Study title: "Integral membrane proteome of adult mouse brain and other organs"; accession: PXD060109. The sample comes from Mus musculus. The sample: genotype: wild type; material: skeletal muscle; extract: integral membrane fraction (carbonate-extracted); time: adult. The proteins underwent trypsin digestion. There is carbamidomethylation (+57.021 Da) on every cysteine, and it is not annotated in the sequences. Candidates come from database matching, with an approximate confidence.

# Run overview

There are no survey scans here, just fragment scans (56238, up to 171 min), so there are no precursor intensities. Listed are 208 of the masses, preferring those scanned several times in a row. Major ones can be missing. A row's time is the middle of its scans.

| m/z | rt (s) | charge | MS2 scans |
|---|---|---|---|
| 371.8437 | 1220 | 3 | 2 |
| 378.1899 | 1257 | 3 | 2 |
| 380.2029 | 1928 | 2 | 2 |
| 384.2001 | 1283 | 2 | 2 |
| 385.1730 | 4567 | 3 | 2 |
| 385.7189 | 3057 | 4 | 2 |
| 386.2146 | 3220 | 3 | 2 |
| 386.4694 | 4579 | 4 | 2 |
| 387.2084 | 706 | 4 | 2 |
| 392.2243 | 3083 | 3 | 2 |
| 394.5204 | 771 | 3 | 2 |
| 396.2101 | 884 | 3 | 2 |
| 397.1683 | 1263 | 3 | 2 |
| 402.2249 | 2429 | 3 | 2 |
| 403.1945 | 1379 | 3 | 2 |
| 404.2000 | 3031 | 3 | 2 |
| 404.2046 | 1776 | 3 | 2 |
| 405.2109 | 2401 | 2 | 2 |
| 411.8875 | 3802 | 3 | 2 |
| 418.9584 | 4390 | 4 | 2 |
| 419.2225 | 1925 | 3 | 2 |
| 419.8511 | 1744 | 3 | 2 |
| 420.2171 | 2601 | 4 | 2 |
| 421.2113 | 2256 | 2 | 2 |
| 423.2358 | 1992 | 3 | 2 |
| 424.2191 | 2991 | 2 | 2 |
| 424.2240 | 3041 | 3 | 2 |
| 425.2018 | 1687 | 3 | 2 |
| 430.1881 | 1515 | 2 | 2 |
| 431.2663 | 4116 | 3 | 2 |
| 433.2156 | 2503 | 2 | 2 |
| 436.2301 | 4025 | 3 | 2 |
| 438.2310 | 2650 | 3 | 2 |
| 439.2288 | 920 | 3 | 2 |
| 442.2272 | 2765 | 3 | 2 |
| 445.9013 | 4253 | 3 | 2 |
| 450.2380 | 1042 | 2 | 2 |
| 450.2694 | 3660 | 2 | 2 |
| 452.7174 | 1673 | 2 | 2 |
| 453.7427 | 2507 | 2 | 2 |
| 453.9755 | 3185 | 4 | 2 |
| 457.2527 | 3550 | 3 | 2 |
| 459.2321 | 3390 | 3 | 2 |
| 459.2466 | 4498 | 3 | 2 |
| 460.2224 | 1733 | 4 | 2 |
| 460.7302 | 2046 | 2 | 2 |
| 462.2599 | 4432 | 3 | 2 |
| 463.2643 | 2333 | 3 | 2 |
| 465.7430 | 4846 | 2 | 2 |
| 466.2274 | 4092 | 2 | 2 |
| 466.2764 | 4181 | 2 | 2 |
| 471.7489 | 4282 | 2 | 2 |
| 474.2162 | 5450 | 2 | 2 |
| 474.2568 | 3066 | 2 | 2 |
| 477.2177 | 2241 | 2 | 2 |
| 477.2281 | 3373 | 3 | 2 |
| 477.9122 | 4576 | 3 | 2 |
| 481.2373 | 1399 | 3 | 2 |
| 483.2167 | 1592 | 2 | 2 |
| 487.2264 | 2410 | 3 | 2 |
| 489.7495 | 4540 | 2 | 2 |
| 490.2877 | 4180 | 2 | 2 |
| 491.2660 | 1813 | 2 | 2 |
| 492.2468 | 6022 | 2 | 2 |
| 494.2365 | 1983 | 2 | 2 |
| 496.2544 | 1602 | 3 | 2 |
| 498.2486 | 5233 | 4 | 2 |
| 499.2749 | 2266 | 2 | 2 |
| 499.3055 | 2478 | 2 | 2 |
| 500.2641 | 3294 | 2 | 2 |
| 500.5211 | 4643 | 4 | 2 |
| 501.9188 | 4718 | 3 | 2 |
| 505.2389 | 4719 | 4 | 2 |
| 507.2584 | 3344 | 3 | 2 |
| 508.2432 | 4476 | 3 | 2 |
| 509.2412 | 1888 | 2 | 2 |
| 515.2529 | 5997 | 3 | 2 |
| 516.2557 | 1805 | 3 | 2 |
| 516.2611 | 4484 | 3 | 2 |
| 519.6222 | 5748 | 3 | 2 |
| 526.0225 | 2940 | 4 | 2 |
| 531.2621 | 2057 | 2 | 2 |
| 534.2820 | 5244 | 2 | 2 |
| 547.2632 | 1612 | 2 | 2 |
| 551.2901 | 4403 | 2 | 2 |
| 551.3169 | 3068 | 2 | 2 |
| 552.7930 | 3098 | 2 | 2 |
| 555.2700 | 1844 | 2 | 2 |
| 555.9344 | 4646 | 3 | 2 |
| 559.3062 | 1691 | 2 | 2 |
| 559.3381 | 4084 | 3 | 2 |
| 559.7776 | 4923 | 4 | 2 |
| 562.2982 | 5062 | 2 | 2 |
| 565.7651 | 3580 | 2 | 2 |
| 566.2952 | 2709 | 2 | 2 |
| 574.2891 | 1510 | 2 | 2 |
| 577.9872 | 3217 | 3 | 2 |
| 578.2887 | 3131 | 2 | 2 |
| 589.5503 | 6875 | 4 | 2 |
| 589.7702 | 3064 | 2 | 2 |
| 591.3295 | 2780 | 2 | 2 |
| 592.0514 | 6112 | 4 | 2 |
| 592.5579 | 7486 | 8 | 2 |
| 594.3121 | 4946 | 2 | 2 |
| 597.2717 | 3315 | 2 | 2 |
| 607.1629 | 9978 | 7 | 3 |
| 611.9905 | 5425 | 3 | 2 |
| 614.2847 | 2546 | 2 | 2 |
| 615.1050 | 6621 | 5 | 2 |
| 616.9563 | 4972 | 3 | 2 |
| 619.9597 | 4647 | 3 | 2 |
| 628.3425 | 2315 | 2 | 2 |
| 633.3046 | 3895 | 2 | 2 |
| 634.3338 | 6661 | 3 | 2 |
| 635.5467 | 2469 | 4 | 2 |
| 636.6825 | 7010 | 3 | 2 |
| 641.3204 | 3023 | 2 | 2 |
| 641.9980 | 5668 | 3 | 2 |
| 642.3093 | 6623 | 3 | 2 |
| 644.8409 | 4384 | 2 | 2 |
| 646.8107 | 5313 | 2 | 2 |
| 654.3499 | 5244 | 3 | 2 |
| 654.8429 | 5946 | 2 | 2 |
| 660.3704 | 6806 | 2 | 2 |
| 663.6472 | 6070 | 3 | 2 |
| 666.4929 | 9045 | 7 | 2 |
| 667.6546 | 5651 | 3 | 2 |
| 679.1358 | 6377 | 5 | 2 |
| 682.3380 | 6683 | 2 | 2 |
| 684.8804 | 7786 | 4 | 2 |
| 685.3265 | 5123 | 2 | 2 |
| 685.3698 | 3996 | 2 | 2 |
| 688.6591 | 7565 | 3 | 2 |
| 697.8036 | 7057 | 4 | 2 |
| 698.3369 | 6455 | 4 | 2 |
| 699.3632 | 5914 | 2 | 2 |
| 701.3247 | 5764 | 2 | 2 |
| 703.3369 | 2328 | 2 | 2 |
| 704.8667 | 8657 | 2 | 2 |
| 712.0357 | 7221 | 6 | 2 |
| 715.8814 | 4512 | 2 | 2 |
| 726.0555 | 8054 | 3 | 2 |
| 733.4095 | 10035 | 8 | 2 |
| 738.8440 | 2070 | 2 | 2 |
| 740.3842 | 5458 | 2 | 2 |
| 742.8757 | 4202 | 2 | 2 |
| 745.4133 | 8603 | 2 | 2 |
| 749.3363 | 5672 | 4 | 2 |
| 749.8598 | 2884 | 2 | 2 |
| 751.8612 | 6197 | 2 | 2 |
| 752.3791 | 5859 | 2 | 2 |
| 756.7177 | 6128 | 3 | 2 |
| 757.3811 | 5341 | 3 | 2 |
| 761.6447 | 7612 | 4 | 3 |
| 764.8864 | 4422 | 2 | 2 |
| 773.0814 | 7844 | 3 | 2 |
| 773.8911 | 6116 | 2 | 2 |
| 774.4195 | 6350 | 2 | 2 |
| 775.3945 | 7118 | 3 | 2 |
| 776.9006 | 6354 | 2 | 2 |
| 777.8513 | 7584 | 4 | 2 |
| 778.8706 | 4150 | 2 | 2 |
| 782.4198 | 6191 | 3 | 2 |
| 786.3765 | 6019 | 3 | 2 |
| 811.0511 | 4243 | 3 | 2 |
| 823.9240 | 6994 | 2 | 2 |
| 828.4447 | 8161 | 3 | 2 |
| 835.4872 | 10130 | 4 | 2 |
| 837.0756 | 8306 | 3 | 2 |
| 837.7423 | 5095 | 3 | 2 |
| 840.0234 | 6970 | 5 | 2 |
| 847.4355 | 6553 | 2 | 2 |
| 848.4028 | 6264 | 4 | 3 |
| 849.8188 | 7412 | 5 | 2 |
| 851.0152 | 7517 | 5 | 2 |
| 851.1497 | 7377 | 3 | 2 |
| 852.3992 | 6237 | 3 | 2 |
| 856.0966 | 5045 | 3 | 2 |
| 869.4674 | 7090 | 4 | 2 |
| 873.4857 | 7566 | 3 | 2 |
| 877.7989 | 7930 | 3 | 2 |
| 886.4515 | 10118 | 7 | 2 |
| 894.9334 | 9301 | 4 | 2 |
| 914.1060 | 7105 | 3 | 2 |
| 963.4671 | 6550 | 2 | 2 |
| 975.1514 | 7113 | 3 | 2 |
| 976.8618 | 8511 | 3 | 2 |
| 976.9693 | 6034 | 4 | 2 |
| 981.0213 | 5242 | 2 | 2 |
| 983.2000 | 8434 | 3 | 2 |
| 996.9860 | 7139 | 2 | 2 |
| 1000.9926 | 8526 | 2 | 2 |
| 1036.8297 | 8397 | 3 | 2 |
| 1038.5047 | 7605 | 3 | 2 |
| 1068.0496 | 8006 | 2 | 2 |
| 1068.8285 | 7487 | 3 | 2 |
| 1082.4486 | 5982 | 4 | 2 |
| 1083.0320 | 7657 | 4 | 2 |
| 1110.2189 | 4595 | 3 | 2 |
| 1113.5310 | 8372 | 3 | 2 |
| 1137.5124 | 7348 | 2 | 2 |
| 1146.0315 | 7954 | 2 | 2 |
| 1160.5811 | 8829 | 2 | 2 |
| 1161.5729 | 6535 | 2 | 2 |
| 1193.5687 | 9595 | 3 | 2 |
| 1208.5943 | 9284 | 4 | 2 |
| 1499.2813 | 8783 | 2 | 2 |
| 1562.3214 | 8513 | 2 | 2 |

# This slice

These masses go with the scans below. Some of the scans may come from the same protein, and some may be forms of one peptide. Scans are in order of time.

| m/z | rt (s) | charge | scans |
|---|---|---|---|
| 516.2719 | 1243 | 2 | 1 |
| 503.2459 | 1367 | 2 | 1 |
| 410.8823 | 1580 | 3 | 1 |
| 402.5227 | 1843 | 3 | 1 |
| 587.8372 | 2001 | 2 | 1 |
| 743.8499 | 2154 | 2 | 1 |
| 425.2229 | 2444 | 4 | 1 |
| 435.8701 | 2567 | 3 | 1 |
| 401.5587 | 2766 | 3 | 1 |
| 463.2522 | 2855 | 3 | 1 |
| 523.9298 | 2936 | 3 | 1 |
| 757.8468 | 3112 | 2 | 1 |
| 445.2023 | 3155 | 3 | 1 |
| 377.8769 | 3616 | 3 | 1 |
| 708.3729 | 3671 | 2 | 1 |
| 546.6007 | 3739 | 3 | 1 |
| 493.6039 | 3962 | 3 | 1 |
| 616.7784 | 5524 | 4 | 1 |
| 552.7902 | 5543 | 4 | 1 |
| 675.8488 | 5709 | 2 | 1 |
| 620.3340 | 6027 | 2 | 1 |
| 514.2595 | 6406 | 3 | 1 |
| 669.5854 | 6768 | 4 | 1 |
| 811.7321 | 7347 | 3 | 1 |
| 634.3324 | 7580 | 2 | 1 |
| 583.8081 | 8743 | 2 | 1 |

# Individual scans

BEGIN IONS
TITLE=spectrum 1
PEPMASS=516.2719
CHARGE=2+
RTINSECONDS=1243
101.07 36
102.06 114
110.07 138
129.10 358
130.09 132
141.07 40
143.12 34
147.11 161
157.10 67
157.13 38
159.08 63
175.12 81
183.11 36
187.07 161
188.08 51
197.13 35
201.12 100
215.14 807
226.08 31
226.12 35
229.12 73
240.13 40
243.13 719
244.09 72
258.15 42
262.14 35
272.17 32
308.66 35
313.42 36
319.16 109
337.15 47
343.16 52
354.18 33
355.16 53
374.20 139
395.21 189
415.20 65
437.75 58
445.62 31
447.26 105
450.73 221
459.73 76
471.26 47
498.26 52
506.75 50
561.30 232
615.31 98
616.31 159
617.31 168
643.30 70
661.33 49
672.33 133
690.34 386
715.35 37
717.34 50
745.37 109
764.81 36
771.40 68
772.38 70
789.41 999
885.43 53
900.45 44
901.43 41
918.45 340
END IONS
Peak identities: 102.06 immonium E, 129.10 y1-18, 130.09 y1-17, 147.11 y1, 201.12 EV-28 internal, 215.14 a2, 226.08 EN-18 internal, 229.12 EV internal, 243.13 b2, 244.09 EN internal, 262.14 y2, 319.16 y3, 343.16 VEN internal, 395.21 y7^2, 415.20 NKGD internal, 447.26 y4, 450.73 y8-18^2, 459.73 y8^2, 471.26 VENK internal, 561.30 y5, 672.33 y6-18, 690.34 y6, 771.40 y7-18, 789.41 y7, 885.43 b8, 900.45 y8-18, 901.43 y8-17, 918.45 y8
Hits:
1. LEVENKGDK - 99%

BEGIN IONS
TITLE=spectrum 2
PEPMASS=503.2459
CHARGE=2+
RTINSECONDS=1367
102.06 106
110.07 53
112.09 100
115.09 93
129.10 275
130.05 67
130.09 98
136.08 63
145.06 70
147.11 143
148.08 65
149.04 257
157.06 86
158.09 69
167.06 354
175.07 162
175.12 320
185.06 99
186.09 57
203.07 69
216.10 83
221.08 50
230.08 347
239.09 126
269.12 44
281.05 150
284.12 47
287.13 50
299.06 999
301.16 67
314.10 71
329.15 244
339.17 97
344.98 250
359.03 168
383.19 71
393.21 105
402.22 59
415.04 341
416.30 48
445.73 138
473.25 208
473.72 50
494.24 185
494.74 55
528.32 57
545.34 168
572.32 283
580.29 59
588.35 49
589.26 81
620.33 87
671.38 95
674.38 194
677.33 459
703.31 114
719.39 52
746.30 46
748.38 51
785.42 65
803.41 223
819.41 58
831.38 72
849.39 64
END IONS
Peak identities: 102.06 immonium E, 112.09 immonium R-17, 129.10 y1-18, 130.09 y1-17, 147.11 y1, 175.07 a2, 185.06 b2-18, 203.07 b2, 314.10 b3-18, 393.21 y6-18^2, 402.22 y6^2, 416.30 y3, 445.73 y7^2, 494.24 precursor-18^2, 494.74 precursor-17^2, 528.32 y4-17, 545.34 y4, 674.38 y5, 746.30 b6, 785.42 y6-18, 803.41 y6
Hits:
1. DSEEERIK - 99%

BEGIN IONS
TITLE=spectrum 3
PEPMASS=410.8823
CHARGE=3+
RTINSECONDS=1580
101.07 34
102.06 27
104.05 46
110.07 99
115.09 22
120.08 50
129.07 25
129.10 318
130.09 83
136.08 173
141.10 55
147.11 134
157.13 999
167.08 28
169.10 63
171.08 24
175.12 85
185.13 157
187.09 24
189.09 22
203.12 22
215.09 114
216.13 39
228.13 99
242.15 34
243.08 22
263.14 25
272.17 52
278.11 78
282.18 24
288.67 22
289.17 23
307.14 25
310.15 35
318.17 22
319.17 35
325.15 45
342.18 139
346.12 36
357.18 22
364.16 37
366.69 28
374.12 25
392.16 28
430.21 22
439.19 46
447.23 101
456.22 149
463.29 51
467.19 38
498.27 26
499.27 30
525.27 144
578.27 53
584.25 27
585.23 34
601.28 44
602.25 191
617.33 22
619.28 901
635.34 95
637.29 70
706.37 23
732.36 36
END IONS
Peak identities: 101.07 immonium Q, 129.10 y1-18, 130.09 y1-17, 141.10 a2, 147.11 y1, 169.10 b2, 282.18 b3, 318.17 y6^2, 463.29 y4, 525.27 b5, 635.34 y6, 706.37 y7
Hits:
1. PALQDAGDTSKK - 90%

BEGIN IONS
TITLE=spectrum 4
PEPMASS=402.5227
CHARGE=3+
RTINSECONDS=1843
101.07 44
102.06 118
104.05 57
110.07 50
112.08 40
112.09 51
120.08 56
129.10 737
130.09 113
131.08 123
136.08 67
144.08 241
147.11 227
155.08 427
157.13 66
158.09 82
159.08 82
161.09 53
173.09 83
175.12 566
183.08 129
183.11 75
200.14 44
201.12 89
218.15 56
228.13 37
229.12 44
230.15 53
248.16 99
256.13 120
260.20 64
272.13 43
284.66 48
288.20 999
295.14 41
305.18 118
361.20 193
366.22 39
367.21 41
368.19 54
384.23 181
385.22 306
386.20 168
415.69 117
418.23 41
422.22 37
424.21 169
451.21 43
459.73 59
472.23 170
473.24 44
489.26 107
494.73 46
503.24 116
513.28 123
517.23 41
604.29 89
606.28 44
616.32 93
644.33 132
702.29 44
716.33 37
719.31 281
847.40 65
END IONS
Peak identities: 101.07 immonium Q, 102.06 a1, 112.09 immonium R-17, 158.09 y1-17, 173.09 a2, 175.12 y1, 183.08 b2-18, 361.20 y2, 415.69 y6-17^2, 424.21 y6^2, 451.21 y7-17^2, 459.73 y7^2, 472.23 y3-17, 489.26 y3, 494.73 y8-17^2, 503.24 y8^2, 604.29 y4, 702.29 y5-17, 719.31 y5, 847.40 y6
Hits:
1. EASAKDDQWR - 99%

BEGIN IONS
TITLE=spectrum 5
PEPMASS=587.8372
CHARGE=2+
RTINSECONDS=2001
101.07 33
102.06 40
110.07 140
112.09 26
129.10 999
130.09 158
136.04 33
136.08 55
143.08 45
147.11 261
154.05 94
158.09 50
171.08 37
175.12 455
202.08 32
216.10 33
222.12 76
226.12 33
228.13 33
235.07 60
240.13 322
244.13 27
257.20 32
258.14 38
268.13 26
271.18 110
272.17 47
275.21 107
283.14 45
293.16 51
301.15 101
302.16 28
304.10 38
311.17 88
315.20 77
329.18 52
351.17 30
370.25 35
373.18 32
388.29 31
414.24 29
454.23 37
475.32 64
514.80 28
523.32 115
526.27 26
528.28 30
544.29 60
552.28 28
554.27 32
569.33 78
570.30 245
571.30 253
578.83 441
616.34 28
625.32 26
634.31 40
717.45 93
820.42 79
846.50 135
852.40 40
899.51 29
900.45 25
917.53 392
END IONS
Peak identities: 102.06 a1, 129.10 y1-18, 130.09 y1-17, 147.11 y1, 240.13 b2-18, 257.20 y2-18, 258.14 b2, 275.21 y2, 311.17 b3-18, 329.18 b3, 388.29 y3, 475.32 y4, 523.32 y9^2, 578.83 precursor-18^2, 717.45 y6, 846.50 y7, 899.51 y8-18, 917.53 y8
Hits:
1. EKAEELSLKK - 99%

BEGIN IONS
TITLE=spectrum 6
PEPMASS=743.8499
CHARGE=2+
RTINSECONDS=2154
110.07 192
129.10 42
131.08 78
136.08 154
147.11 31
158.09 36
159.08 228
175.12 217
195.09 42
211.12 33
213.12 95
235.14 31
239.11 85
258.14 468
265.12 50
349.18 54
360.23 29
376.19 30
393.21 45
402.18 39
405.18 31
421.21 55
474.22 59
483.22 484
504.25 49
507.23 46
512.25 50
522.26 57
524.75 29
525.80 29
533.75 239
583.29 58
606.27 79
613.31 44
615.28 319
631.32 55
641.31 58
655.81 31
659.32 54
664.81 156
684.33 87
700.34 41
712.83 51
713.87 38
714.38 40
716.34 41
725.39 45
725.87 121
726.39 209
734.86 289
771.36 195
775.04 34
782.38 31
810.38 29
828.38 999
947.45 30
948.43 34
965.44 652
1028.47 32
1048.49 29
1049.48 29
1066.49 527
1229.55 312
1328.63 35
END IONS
Peak identities: 110.07 immonium H, 131.08 a2, 136.08 immonium Y, 158.09 y1-17, 159.08 b2, 175.12 y1, 195.09 HG internal, 211.12 TH-28 internal, 239.11 TH internal, 258.14 b3, 265.12 YT internal, 349.18 y3, 393.21 a4, 402.18 YTH internal, 421.21 b4, 474.22 y9-18^2, 483.22 y9^2, 504.25 b5-18, 512.25 y4, 522.26 b5, 524.75 y10-18^2, 533.75 y10^2, 583.29 y5, 606.27 y11-18^2, 615.28 y11^2, 631.32 a6, 641.31 b6-18, 655.81 y12-18^2, 659.32 b6, 664.81 y12^2, 684.33 y6, 716.34 b7, 771.36 y7, 810.38 y8-18, 828.38 y8, 965.44 y9, 1048.49 y10-18, 1066.49 y10, 1229.55 y11, 1328.63 y12
Hits:
1. SAVYTHGSTAYSSR - 99%

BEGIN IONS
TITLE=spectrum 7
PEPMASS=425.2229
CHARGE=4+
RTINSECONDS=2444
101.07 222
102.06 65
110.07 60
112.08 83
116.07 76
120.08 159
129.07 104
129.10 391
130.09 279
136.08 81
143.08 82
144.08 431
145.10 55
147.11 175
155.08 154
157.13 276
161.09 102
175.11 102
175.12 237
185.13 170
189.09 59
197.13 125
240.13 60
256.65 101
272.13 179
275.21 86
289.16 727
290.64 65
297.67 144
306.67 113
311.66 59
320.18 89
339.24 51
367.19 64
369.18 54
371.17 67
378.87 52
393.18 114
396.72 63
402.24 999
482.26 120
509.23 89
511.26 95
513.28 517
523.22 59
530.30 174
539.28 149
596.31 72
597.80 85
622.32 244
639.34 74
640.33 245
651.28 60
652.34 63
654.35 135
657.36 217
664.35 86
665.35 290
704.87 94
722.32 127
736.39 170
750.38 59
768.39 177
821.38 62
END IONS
Peak identities: 101.07 immonium Q, 102.06 immonium E, 120.08 immonium F, 129.10 y1-18, 130.09 y1-17, 147.11 y1, 175.11 a2, 275.21 y2, 597.80 y9^2, 654.35 y10^2, 704.87 y11^2
Hits:
1. TTSTLQREETFEKK - 90%

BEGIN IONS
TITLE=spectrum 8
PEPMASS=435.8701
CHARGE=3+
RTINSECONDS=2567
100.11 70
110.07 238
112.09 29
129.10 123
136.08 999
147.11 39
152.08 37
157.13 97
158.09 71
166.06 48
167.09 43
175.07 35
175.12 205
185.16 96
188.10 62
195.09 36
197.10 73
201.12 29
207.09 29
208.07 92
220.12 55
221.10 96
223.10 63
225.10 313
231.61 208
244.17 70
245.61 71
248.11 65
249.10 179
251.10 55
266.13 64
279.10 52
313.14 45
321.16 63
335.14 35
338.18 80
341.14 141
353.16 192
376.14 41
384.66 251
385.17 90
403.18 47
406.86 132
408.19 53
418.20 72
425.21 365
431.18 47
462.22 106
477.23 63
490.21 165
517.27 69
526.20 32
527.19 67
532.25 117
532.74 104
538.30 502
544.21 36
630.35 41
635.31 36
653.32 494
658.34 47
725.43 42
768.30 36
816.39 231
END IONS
Peak identities: 110.07 immonium H, 112.09 immonium R-17, 136.08 immonium Y, 158.09 y1-17, 175.12 y1, 197.10 a2, 201.12 LS internal, 207.09 b2-18, 225.10 b2, 245.61 b4^2, 251.10 SY internal, 266.13 HQ internal, 279.10 YD internal, 321.16 y2-17, 335.14 b3-18, 338.18 y2, 353.16 b3, 376.14 b6-17^2, 384.66 b6^2, 403.18 HQH internal, 406.86 y9^3, 408.19 y3-17, 425.21 y3, 462.22 a4, 477.23 y7^2, 490.21 b4, 532.25 y8-18^2, 532.74 y8-17^2, 538.30 y4, 544.21 QHYD internal, 635.31 y5-18, 653.32 y5, 768.30 b6, 816.39 y6
Hits:
1. SHQHYDLSYR - 99%

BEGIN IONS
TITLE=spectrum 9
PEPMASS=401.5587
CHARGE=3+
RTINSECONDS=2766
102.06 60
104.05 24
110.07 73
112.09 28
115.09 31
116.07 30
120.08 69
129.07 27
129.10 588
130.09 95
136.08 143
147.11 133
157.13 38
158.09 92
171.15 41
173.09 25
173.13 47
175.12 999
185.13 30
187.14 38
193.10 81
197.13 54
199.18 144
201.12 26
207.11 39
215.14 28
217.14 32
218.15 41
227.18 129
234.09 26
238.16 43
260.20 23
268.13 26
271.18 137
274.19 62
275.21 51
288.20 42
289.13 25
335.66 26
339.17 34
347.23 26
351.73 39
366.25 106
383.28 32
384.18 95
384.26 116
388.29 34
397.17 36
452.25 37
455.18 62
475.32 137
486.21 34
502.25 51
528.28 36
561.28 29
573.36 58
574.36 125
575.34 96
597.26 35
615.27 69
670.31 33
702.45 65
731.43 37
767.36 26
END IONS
Peak identities: 102.06 immonium E, 129.10 y1-18, 130.09 y1-17, 147.11 y1, 238.16 y4^2, 268.13 b2-18, 275.21 y2, 339.17 b3-18, 388.29 y3, 475.32 y4, 486.21 b4, 597.26 b5-18, 615.27 b5
Hits:
1. (fo)-EKAEELSLKK - 35%
2. none of these - 65%

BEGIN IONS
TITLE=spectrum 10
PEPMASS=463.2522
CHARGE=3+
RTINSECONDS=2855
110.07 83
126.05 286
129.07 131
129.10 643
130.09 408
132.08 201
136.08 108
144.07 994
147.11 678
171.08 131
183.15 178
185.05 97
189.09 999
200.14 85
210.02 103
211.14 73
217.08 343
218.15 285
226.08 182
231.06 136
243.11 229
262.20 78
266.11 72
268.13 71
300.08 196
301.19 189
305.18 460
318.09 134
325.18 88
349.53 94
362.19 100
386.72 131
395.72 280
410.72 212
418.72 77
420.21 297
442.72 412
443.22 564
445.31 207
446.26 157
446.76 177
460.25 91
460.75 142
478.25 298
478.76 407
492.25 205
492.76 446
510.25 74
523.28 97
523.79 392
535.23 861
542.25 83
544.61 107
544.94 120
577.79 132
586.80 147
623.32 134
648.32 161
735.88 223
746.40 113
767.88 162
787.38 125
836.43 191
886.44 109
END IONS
Peak identities: 110.07 immonium H, 129.10 y1-18, 130.09 y1-17, 147.11 y1, 226.08 b2-17, 243.11 b2, 301.19 y3, 325.18 QVP internal, 349.53 y10^3, 418.72 y8^2, 478.25 b9-18^2, 478.76 b9-17^2, 523.79 y10^2, 623.32 y6, 836.43 y8
Hits:
1. NQVPINVHANPGK - 99%

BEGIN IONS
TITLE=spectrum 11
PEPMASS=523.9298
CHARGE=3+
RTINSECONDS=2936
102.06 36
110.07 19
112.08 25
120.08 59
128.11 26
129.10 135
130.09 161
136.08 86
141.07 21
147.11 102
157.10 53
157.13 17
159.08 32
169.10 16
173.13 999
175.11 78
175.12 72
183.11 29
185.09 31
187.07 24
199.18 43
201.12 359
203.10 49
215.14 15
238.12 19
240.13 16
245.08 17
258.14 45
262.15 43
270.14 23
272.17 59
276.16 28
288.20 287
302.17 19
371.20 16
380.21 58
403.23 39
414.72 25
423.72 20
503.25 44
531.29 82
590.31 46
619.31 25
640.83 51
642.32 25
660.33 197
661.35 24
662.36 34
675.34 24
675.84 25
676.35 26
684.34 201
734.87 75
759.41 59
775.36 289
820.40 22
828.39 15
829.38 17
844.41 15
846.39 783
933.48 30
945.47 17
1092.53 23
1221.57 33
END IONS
Against scan 7, the neutral mass is about 128.09 Da lighter. The peaks in common include that scan's y1. Shifted by that mass, divided by the ion's charge: that scan's y10^2 to 590.31 (y9^2 here), y11^2 to 640.83 (y10^2 here).
Peak identities: 102.06 immonium E, 120.08 immonium F, 129.10 y1-18, 130.09 y1-17, 147.11 y1, 175.11 a2, 185.09 b2-18, 203.10 b2, 258.14 y2-18, 276.16 y2, 590.31 y9^2, 640.83 y10^2, 675.34 y11-18^2, 675.84 y11-18^2 iso1, 676.35 y11-18^2 iso2, 684.34 y11^2, 734.87 y12^2
Hits:
1. TTSTLQREETFEK - 99%

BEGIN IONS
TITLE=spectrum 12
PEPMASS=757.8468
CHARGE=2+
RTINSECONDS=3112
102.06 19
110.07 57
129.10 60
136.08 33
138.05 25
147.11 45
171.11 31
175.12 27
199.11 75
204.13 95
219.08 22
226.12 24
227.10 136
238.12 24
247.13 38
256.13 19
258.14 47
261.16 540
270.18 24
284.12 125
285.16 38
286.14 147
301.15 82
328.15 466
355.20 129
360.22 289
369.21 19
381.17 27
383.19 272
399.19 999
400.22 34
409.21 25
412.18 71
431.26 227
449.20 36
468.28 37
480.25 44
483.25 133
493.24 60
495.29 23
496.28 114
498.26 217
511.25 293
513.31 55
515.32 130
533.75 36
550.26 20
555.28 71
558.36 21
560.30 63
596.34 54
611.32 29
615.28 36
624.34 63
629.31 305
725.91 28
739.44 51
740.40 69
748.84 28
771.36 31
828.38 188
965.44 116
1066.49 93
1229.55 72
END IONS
Peak identities: 110.07 immonium H, 136.08 immonium Y, 175.12 y1, 258.14 a3, 286.14 b3, 449.20 b4, 533.75 y10^2, 550.26 b5, 615.28 y11^2, 748.84 precursor-18^2, 771.36 y7, 828.38 y8, 965.44 y9, 1066.49 y10, 1229.55 y11
Hits:
1. (fo)-SAVYTHGSTAYSSR - 30%
2. S(fo)AVYTHGSTAYSSR - 10%
3. none of these - 60%

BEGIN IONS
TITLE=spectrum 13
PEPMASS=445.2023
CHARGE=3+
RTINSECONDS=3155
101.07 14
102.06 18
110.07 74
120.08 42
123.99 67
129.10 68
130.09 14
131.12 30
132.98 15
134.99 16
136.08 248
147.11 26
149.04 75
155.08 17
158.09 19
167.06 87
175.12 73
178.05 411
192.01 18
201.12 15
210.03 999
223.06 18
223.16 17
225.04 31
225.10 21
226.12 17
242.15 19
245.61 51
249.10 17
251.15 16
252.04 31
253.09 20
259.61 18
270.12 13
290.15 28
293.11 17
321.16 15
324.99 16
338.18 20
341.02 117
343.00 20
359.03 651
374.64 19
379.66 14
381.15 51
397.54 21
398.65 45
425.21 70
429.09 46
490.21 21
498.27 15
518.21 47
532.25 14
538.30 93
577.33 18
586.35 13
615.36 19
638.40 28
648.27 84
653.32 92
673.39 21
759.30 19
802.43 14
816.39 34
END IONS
Relative to scan 8, this peptide measures about 28.00 Da heavier. The peaks in common include that scan's y1, y2, y3, y4, y5 and y6. Shifted by that mass, divided by the ion's charge: that scan's b2 to 253.09, b3 to 381.15, b4 to 518.21, b4^2 to 259.61, b6^2 to 398.65.
Peak identities: 101.07 immonium Q, 110.07 immonium H, 136.08 immonium Y, 158.09 y1-17, 175.12 y1, 225.10 a2, 253.09 b2, 259.61 b4^2, 321.16 y2-17, 338.18 y2, 381.15 b3, 398.65 b6^2, 425.21 y3, 490.21 a4, 518.21 b4, 532.25 y8-18^2, 538.30 y4, 653.32 y5, 816.39 y6
Hits:
1. (fo)-SHQHYDLSYR - 55%
2. S(fo)HQHYDLSYR - 25%
3. none of these - 20%

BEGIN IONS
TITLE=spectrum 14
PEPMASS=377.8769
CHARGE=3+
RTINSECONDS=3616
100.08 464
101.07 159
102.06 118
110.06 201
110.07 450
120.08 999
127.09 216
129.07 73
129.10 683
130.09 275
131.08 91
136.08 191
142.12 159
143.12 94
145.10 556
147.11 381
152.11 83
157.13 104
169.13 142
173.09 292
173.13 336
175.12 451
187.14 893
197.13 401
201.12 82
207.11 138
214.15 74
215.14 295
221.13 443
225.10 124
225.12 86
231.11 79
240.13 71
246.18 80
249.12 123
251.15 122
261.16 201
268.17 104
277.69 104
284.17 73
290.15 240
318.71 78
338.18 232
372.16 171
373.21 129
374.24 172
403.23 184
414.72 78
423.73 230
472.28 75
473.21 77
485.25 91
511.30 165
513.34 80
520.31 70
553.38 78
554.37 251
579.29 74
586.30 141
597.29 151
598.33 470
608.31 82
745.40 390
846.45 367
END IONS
Peak identities: 110.07 immonium H, 120.08 immonium F, 129.10 y1-18, 130.09 y1-17, 131.08 y2^2, 145.10 a2, 147.11 y1, 173.09 b2, 261.16 y2, 268.17 b3-18, 338.18 SHL internal, 372.16 FSH internal, 373.21 y6^2, 374.24 y3, 414.72 y7-18^2, 423.73 y7^2, 473.21 TFSH internal, 485.25 FSHL internal, 511.30 y4, 598.33 y5, 745.40 y6, 846.45 y7
Hits:
1. ATLTFSHLNK - 99%

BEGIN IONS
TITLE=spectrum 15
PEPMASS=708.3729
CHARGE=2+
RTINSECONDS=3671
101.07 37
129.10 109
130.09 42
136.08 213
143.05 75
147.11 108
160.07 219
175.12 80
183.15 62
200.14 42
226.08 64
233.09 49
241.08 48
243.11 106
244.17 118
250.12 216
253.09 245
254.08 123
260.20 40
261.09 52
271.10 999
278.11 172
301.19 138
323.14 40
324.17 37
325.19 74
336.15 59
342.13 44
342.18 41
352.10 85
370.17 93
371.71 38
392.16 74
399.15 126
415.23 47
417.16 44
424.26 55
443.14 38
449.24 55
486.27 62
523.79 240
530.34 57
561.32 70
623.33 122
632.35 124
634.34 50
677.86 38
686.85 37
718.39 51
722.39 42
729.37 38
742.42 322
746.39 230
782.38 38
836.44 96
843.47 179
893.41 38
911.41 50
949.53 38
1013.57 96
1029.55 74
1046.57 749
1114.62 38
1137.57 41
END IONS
Relative to scan 10, this peptide measures about 28.00 Da heavier. Recurring here: that scan's y1, y3, y6, y8 and y10^2. Moved by the same mass: scan 10's b2 to 271.10.
Peak identities: 101.07 immonium Q, 129.10 y1-18, 130.09 y1-17, 143.05 b1, 147.11 y1, 243.11 a2, 253.09 b2-18, 254.08 b2-17, 271.10 b2, 301.19 y3, 323.14 HAN internal, 325.19 QVP internal, 342.18 a3, 370.17 b3, 415.23 y4, 424.26 VPIN internal, 486.27 y5, 523.79 y10^2, 561.32 PINVH internal, 623.33 y6, 632.35 PINVHA internal, 722.39 y7, 836.44 y8, 1029.55 y10-17, 1046.57 y10
Hits:
1. (fo)-NQVPINVHANPGK - 85%
2. none of these - 15%

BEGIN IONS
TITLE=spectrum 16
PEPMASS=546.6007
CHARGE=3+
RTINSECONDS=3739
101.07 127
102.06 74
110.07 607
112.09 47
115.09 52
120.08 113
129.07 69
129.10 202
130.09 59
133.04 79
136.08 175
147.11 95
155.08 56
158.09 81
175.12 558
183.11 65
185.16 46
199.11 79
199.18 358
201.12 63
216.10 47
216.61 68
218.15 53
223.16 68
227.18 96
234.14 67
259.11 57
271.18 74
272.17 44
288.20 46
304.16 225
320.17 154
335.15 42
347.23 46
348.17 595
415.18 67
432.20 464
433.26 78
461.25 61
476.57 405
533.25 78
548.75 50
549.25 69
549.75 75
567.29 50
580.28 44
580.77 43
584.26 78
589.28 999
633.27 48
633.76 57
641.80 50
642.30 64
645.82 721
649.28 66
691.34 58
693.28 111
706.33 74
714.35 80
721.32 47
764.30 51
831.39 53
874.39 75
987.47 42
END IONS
Peak identities: 101.07 immonium Q, 102.06 immonium E, 110.07 immonium H, 112.09 immonium R-17, 158.09 y1-17, 175.12 y1, 183.11 a2, 201.12 IS internal, 304.16 y2, 320.17 a3, 348.17 b3, 461.25 b4, 476.57 y12^3, 580.77 y10-17^2, 589.28 y10^2, 645.82 y11^2, 649.28 y5, 714.35 y12^2, 764.30 y6
Hits:
1. (pyro)-QVHISGIRDSEEER - 99%

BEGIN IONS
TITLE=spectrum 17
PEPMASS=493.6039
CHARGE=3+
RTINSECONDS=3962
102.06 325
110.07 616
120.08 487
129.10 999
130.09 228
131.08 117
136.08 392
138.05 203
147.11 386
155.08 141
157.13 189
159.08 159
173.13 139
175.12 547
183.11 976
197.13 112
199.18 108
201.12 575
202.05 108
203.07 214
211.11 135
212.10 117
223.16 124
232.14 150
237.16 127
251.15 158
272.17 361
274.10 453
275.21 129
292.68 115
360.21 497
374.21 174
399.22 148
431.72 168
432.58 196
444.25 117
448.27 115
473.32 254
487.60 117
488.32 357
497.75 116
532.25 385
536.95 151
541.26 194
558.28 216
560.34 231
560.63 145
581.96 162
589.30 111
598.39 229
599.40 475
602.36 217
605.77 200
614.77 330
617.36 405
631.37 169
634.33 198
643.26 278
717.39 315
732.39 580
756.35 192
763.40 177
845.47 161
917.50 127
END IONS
Peak identities: 102.06 immonium E, 136.08 immonium Y, 175.12 y1, 374.21 b6^2, 431.72 b7^2, 448.27 b3, 487.60 precursor-18^3, 488.32 y4, 617.36 y5, 634.33 b5, 732.39 y6, 845.47 y7
Hits:
1. RYKGELDESLLR - 99%

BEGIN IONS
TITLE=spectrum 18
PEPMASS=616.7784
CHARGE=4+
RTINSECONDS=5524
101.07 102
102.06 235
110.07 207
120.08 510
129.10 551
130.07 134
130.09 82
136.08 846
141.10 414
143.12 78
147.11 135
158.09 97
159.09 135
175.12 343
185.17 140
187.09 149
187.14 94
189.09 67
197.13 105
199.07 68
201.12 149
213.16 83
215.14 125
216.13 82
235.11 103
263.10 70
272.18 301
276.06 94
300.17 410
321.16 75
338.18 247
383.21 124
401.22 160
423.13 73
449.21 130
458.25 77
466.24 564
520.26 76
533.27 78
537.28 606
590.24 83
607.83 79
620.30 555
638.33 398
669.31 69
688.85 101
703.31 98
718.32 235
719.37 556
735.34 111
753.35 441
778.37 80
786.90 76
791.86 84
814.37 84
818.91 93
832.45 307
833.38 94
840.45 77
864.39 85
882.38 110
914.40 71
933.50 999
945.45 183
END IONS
Peak identities: 101.07 immonium Q, 102.06 immonium E, 110.07 immonium H, 120.08 immonium F, 136.08 immonium Y, 158.09 y1-17, 175.12 y1, 187.14 TL-28 internal, 197.13 TL-18 internal, 201.12 IS internal, 215.14 TL internal, 216.13 SK internal, 235.11 DF-28 internal, 263.10 DF internal, 276.06 CD internal, 321.16 y2-17, 338.18 y2, 423.13 CDF internal, 449.21 y3-17, 466.24 y3, 520.26 y4-17, 537.28 y4, 590.24 b5, 638.33 y5, 703.31 b6, 718.32 b12^2, 735.34 y6-18, 753.35 y6, 791.86 b13^2, 814.37 b7-18, 864.39 y7-18, 882.38 y7, 945.45 b8
Hits:
1. YGMHTLEISKCDFEDTAQYR - 99%
Probably mixed in: LWTLVSEQTR [z=2] - 300.17 b2, 401.22 b3, 533.27 y4, 620.30 y5, 719.37 y6, 832.45 y7, 933.50 y8

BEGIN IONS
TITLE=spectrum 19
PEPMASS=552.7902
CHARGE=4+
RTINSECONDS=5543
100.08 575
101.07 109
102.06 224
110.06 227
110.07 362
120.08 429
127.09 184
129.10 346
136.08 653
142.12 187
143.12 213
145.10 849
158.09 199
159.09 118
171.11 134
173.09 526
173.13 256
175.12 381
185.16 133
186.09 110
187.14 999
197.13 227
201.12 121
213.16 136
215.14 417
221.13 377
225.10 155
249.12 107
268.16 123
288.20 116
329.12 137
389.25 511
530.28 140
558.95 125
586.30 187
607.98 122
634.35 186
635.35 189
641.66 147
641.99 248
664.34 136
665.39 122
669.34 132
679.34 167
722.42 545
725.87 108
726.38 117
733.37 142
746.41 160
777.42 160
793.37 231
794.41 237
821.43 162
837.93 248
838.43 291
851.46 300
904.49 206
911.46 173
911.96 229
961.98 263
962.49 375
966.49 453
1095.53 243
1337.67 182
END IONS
Compared with scan 14, this peptide measures about 1076.52 Da heavier. Recurring here: that scan's b2. Moved by the same mass, divided by the ion's charge: that scan's y2 to 1337.67 (y11 here), y2^2 to 669.34 (y11^2 here), y6^2 to 911.46 (y15^2 here), y7^2 to 961.98 (y16^2 here).
Peak identities: 102.06 immonium E, 110.07 immonium H, 120.08 immonium F, 136.08 immonium Y, 143.12 GL-28 internal, 145.10 a2, 158.09 y1-17, 171.11 GL internal, 173.09 b2, 175.12 y1, 187.14 TL-28 internal, 197.13 TL-18 internal, 215.14 TL internal, 221.13 TF-28 internal, 225.10 SH internal, 249.12 TF internal, 268.16 b3-18, 288.20 y2, 389.25 y3, 558.95 y14^3, 607.98 y15^3, 641.66 y16^3, 641.99 y16^3 iso1, 665.39 y5, 669.34 y11^2, 679.34 b12^2, 722.42 y6, 725.87 y12^2, 726.38 y12^2 iso1, 794.41 y13^2, 837.93 y14^2, 838.43 y14^2 iso1, 851.46 y7, 911.46 y15^2, 911.96 y15^2 iso1, 961.98 y16^2, 962.49 y16^2 iso1, 966.49 y8, 1095.53 y9, 1337.67 y11
Hits:
1. ATLTFSHLNKEDEGLYTIR - 99%

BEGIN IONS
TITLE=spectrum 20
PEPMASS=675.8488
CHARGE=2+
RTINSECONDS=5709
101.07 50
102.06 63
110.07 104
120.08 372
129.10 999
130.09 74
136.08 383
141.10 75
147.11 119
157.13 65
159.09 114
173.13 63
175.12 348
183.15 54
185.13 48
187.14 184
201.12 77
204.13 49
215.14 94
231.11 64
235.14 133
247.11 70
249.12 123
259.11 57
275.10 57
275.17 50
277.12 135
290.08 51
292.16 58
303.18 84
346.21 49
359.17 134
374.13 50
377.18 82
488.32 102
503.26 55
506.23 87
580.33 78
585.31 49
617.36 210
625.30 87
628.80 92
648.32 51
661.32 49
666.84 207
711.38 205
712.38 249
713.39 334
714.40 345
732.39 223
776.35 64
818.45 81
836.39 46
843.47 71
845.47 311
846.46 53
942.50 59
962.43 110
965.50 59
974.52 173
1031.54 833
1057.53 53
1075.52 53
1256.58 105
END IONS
Relative to scan 17, the neutral mass is about 128.11 Da lighter. Shared peaks include scan 17's y1, y4, y5, y6 and y7. Moved by the same mass: scan 17's b5 to 506.23 (b4 here).
Peak identities: 102.06 immonium E, 136.08 immonium Y, 175.12 y1, 292.16 a2, 359.17 b3-18, 377.18 b3, 488.32 y4, 506.23 b4, 617.36 y5, 666.84 precursor-18^2, 732.39 y6, 845.47 y7, 974.52 y8, 1031.54 y9
Hits:
1. (fo)-YKGELDESLLR - 85%
2. none of these - 15%

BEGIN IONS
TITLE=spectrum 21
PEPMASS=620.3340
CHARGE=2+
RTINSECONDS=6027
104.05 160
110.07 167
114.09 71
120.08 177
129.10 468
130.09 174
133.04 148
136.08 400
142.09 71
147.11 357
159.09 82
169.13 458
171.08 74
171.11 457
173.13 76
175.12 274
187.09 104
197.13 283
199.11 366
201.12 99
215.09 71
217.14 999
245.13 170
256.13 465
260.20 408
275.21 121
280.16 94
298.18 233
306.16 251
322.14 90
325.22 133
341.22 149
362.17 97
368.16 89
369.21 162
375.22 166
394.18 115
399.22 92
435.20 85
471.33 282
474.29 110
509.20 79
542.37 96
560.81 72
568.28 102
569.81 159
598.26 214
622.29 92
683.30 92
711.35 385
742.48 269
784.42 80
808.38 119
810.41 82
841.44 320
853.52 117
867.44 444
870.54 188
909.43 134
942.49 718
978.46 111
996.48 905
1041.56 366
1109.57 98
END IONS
Peak identities: 120.08 immonium F, 129.10 y1-18, 130.09 y1-17, 136.08 immonium Y, 147.11 y1, 171.11 a2, 199.11 b2, 260.20 y2, 280.16 b3-18, 298.18 b3, 322.14 TGY internal, 362.17 FVD internal, 368.16 GYF internal, 375.22 y3, 399.22 b4, 474.29 y4, 560.81 y10-18^2, 569.81 y10^2, 784.42 y6, 841.44 y7, 942.49 y8, 1041.56 y9
Hits:
1. TPVTGYFVDLK - 99%
Probably mixed in: MIEGVLYEMR [z=2] - 175.12 y1, 245.13 b2, 306.16 y2, 435.20 y3, 711.35 y5, 810.41 y6, 867.44 y7, 996.48 y8, 1109.57 y9

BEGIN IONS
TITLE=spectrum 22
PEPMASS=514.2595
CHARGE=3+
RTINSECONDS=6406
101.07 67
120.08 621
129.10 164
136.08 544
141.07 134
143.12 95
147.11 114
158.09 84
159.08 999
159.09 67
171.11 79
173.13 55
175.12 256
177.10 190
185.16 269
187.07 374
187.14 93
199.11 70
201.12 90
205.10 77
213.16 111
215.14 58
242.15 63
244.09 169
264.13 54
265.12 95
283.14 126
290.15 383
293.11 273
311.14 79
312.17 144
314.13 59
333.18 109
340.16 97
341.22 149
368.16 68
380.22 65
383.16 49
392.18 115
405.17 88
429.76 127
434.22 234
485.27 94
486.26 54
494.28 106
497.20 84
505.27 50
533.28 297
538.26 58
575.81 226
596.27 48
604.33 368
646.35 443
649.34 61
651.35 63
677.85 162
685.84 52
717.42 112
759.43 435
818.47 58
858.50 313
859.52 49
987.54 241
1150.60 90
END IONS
Peak identities: 120.08 immonium F, 136.08 immonium Y, 158.09 y1-17, 159.08 a2, 175.12 y1, 177.10 GF-28 internal, 187.07 b2, 205.10 GF internal, 244.09 b3, 265.12 YE-28 internal, 283.14 FY-28 internal, 290.15 y2, 293.11 YE internal, 311.14 FY internal, 368.16 GFY internal, 380.22 y6^2, 392.18 YEV internal, 405.17 y3, 429.76 y7^2, 485.27 y8-18^2, 494.28 y8^2, 497.20 GFYE internal, 575.81 y9^2, 646.35 y5, 649.34 y10^2, 677.85 y11^2, 759.43 y6, 858.50 y7, 987.54 y8, 1150.60 y9
Hits:
1. DAGFYEVILKDDR - 99%
Probably mixed in: VIQYFATIAVTGEK [z=3] - 147.11 y1, 213.16 b2, 333.18 y3, 341.22 b3, 434.22 y4, 604.33 y6, 651.35 b5, 717.42 y7, 818.47 y8

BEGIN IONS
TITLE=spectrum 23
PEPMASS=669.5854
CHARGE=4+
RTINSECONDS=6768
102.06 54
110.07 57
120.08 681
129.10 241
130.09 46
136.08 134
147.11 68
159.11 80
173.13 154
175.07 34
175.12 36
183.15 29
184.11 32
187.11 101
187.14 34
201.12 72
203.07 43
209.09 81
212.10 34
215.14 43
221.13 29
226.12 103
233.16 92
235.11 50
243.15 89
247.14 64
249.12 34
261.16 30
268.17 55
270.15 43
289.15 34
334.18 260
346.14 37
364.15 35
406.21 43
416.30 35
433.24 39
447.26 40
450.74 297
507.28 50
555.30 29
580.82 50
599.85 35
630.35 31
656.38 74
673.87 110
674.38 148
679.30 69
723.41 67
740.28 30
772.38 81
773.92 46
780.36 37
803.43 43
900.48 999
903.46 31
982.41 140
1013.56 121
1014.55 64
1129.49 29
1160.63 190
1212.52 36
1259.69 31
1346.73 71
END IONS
Peak identities: 102.06 immonium E, 120.08 immonium F, 129.10 y1-18, 130.09 y1-17, 136.08 immonium Y, 147.11 y1, 159.11 VS-28 internal, 173.13 TV-28 internal, 175.07 SD-28 internal, 187.11 VS internal, 201.12 TV internal, 203.07 SD internal, 221.13 FT-28 internal, 226.12 b2-17, 233.16 FI-28 internal, 243.15 b2, 247.14 VF internal, 249.12 FT internal, 261.16 FI internal, 334.18 SVF internal, 346.14 DFT-18 internal, 364.15 DFT internal, 406.21 b3, 416.30 y3, 433.24 VSVF internal, 447.26 SVFI internal, 450.74 y7^2, 507.28 y8^2, 580.82 y9^2, 630.35 y10^2, 673.87 y11^2, 674.38 y5, 679.30 b6, 723.41 y12^2, 773.92 y13^2, 780.36 b7, 803.43 y6, 900.48 y7, 982.41 b9, 1013.56 y8, 1129.49 b10, 1160.63 y9, 1212.52 b11-18, 1259.69 y10, 1346.73 y11
Hits:
1. NKYGSETSDFTVSVFIPEEELRK - 99%

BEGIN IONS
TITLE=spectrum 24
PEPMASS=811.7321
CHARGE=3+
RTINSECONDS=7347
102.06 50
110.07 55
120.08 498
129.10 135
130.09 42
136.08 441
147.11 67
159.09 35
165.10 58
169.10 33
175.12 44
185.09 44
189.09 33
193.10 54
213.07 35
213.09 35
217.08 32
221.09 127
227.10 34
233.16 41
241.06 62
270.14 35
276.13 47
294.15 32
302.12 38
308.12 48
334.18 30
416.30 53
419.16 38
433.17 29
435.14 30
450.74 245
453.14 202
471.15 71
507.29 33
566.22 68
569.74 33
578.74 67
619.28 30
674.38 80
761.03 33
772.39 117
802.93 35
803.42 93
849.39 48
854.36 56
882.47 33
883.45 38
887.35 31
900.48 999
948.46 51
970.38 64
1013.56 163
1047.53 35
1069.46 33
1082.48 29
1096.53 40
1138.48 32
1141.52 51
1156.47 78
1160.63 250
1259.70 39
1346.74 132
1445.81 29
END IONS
Against scan 23, this peptide measures about 242.14 Da lighter. Shared peaks include scan 23's y6, y7, y7^2, y8, y8^2, y9, y10 and y11.
Peak identities: 102.06 immonium E, 120.08 immonium F, 129.10 y1-18, 130.09 y1-17, 136.08 immonium Y, 147.11 y1, 189.09 TS internal, 193.10 a2, 217.08 SE internal, 221.09 b2, 227.10 PE internal, 308.12 b3, 334.18 SVF internal, 416.30 y3, 419.16 b4-18, 450.74 y7^2, 507.29 y8^2, 674.38 y5, 803.42 y6, 882.47 y7-18, 883.45 y7-17, 900.48 y7, 970.38 b9-18, 1013.56 y8, 1156.47 b11-18, 1160.63 y9, 1259.70 y10, 1346.74 y11, 1445.81 y12
Hits:
1. YGSETSDFTVSVFIPEEELRK - 99%

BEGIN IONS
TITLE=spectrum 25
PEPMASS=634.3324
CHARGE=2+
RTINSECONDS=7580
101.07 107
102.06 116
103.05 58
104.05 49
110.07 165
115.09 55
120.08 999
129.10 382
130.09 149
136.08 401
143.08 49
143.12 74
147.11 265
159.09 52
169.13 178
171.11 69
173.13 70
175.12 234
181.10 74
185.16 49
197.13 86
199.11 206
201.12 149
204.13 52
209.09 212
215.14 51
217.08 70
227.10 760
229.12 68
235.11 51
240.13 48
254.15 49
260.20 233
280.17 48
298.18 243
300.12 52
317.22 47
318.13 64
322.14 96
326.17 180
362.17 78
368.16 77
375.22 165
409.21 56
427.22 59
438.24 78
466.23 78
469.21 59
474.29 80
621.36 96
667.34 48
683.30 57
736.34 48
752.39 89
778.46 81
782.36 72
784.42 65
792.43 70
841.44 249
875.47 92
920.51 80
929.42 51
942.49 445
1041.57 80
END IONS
Relative to scan 21, the neutral mass is about 28.00 Da heavier. Shared peaks include scan 21's y1, y2, y3, y4, y6, y7, y8 and y9. Shifted by that mass: that scan's b2 to 227.10, b3 to 326.17, b4 to 427.22.
Peak identities: 102.06 a1, 120.08 immonium F, 129.10 y1-18, 130.09 y1-17, 136.08 immonium Y, 147.11 y1, 169.13 PV-28 internal, 173.13 VT-28 internal, 197.13 PV internal, 199.11 a2, 201.12 VT internal, 209.09 b2-18, 227.10 b2, 229.12 DL internal, 260.20 y2, 298.18 a3, 322.14 TGY internal, 326.17 b3, 362.17 FVD internal, 368.16 GYF internal, 375.22 y3, 409.21 b4-18, 427.22 b4, 466.23 b5-18, 469.21 TGYF internal, 474.29 y4, 621.36 y5, 784.42 y6, 841.44 y7, 942.49 y8, 1041.57 y9
Hits:
1. (fo)-TPVTGYFVDLK - 85%
2. none of these - 15%

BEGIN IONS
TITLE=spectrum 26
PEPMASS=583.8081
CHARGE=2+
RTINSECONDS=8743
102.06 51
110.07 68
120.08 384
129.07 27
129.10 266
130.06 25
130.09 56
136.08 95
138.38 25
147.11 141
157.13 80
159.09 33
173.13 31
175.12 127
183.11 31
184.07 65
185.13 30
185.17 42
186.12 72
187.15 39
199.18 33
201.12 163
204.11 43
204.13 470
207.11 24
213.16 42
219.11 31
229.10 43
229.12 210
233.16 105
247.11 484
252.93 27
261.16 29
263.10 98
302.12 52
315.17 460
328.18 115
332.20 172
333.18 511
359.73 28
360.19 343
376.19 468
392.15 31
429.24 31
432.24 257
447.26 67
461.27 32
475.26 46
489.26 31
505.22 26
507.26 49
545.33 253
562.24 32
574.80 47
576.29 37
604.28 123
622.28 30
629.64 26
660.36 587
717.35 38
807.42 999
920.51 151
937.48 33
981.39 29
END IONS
Peak identities: 102.06 immonium E, 120.08 immonium F, 129.10 y1-18, 130.09 y1-17, 147.11 y1, 157.13 AL-28 internal, 185.13 AL internal, 185.17 LV-28 internal, 186.12 y2-18, 201.12 DL-28 internal, 204.13 y2, 213.16 LV internal, 219.11 a2, 229.10 b2-18, 229.12 DL internal, 233.16 LF-28 internal, 247.11 b2, 261.16 LF internal, 263.10 FD internal, 315.17 y3-18, 328.18 DLV internal, 332.20 a3, 333.18 y3, 360.19 b3, 376.19 LFD internal, 432.24 y4, 475.26 FDLV internal, 507.26 b4, 545.33 y5, 574.80 precursor-18^2, 604.28 b5-18, 660.36 y6, 717.35 b6-18, 807.42 y7, 920.51 y8
Hits:
1. (fo)-FALFDLVEGK - 75%
2. none of these - 25%

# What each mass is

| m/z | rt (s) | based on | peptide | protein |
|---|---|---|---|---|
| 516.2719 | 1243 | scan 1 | LEVENKGDK | Myom1 |
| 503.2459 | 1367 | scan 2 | DSEEERIK | Myom1 |
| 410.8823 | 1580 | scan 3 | PALQDAGDTSKK | Gypc |
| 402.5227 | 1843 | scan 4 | EASAKDDQWR | Myom1 |
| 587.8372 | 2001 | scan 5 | EKAEELSLKK | Myom1 |
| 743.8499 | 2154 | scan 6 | SAVYTHGSTAYSSR | Myom1 |
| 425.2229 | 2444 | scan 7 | TTSTLQREETFEKK | Myom1 |
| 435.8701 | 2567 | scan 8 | SHQHYDLSYR | Myom1 |
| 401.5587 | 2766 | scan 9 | (fo)-EKAEELSLKK (only a guess) | Myom1, if the peptide is right |
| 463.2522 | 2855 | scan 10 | NQVPINVHANPGK | Myom1 |
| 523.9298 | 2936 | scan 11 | TTSTLQREETFEK | Myom1 |
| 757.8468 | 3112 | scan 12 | (fo)-SAVYTHGSTAYSSR (only a guess) | Myom1, if the peptide is right |
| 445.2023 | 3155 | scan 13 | (fo)-SHQHYDLSYR (site uncertain) | Myom1 |
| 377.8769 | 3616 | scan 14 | ATLTFSHLNK | Myom1 |
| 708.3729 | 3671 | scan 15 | (fo)-NQVPINVHANPGK | Myom1 |
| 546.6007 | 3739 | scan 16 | (pyro)-QVHISGIRDSEEER | Myom1 |
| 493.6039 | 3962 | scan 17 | RYKGELDESLLR | Myom1 |
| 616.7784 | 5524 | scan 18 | YGMHTLEISKCDFEDTAQYR | Myom1 |
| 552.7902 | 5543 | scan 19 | ATLTFSHLNKEDEGLYTIR | Myom1 |
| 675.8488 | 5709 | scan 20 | (fo)-YKGELDESLLR | Myom1 |
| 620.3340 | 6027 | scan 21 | TPVTGYFVDLK | Myom1 |
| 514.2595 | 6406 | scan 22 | DAGFYEVILKDDR | Myom1 |
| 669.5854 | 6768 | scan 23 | NKYGSETSDFTVSVFIPEEELRK | Myom1 |
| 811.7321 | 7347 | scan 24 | YGSETSDFTVSVFIPEEELRK | Myom1 |
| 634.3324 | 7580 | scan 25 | (fo)-TPVTGYFVDLK | Myom1 |
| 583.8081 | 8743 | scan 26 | (fo)-FALFDLVEGK (uncertain) | Myom1, if the peptide is right |

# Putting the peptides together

- Scans 1, 2, 4, 5, 6, 7, 8, 10, 11, 13, 14, 15, 16, 17, 18, 19, 20, 21, 22, 23, 24 and 25: 19 peptides of Myomesin-1 (Myom1, Q62234). These scans cover residues 9-18, 36-49, 156-171, 207-220, 228-237, 294-306, 313-332, 352-363, 445-463, 1050-1070, 1166-1174, 1404-1416 and 1632-1654 of its 1667 residues. Scans 9, 12 and 26 may belong here too.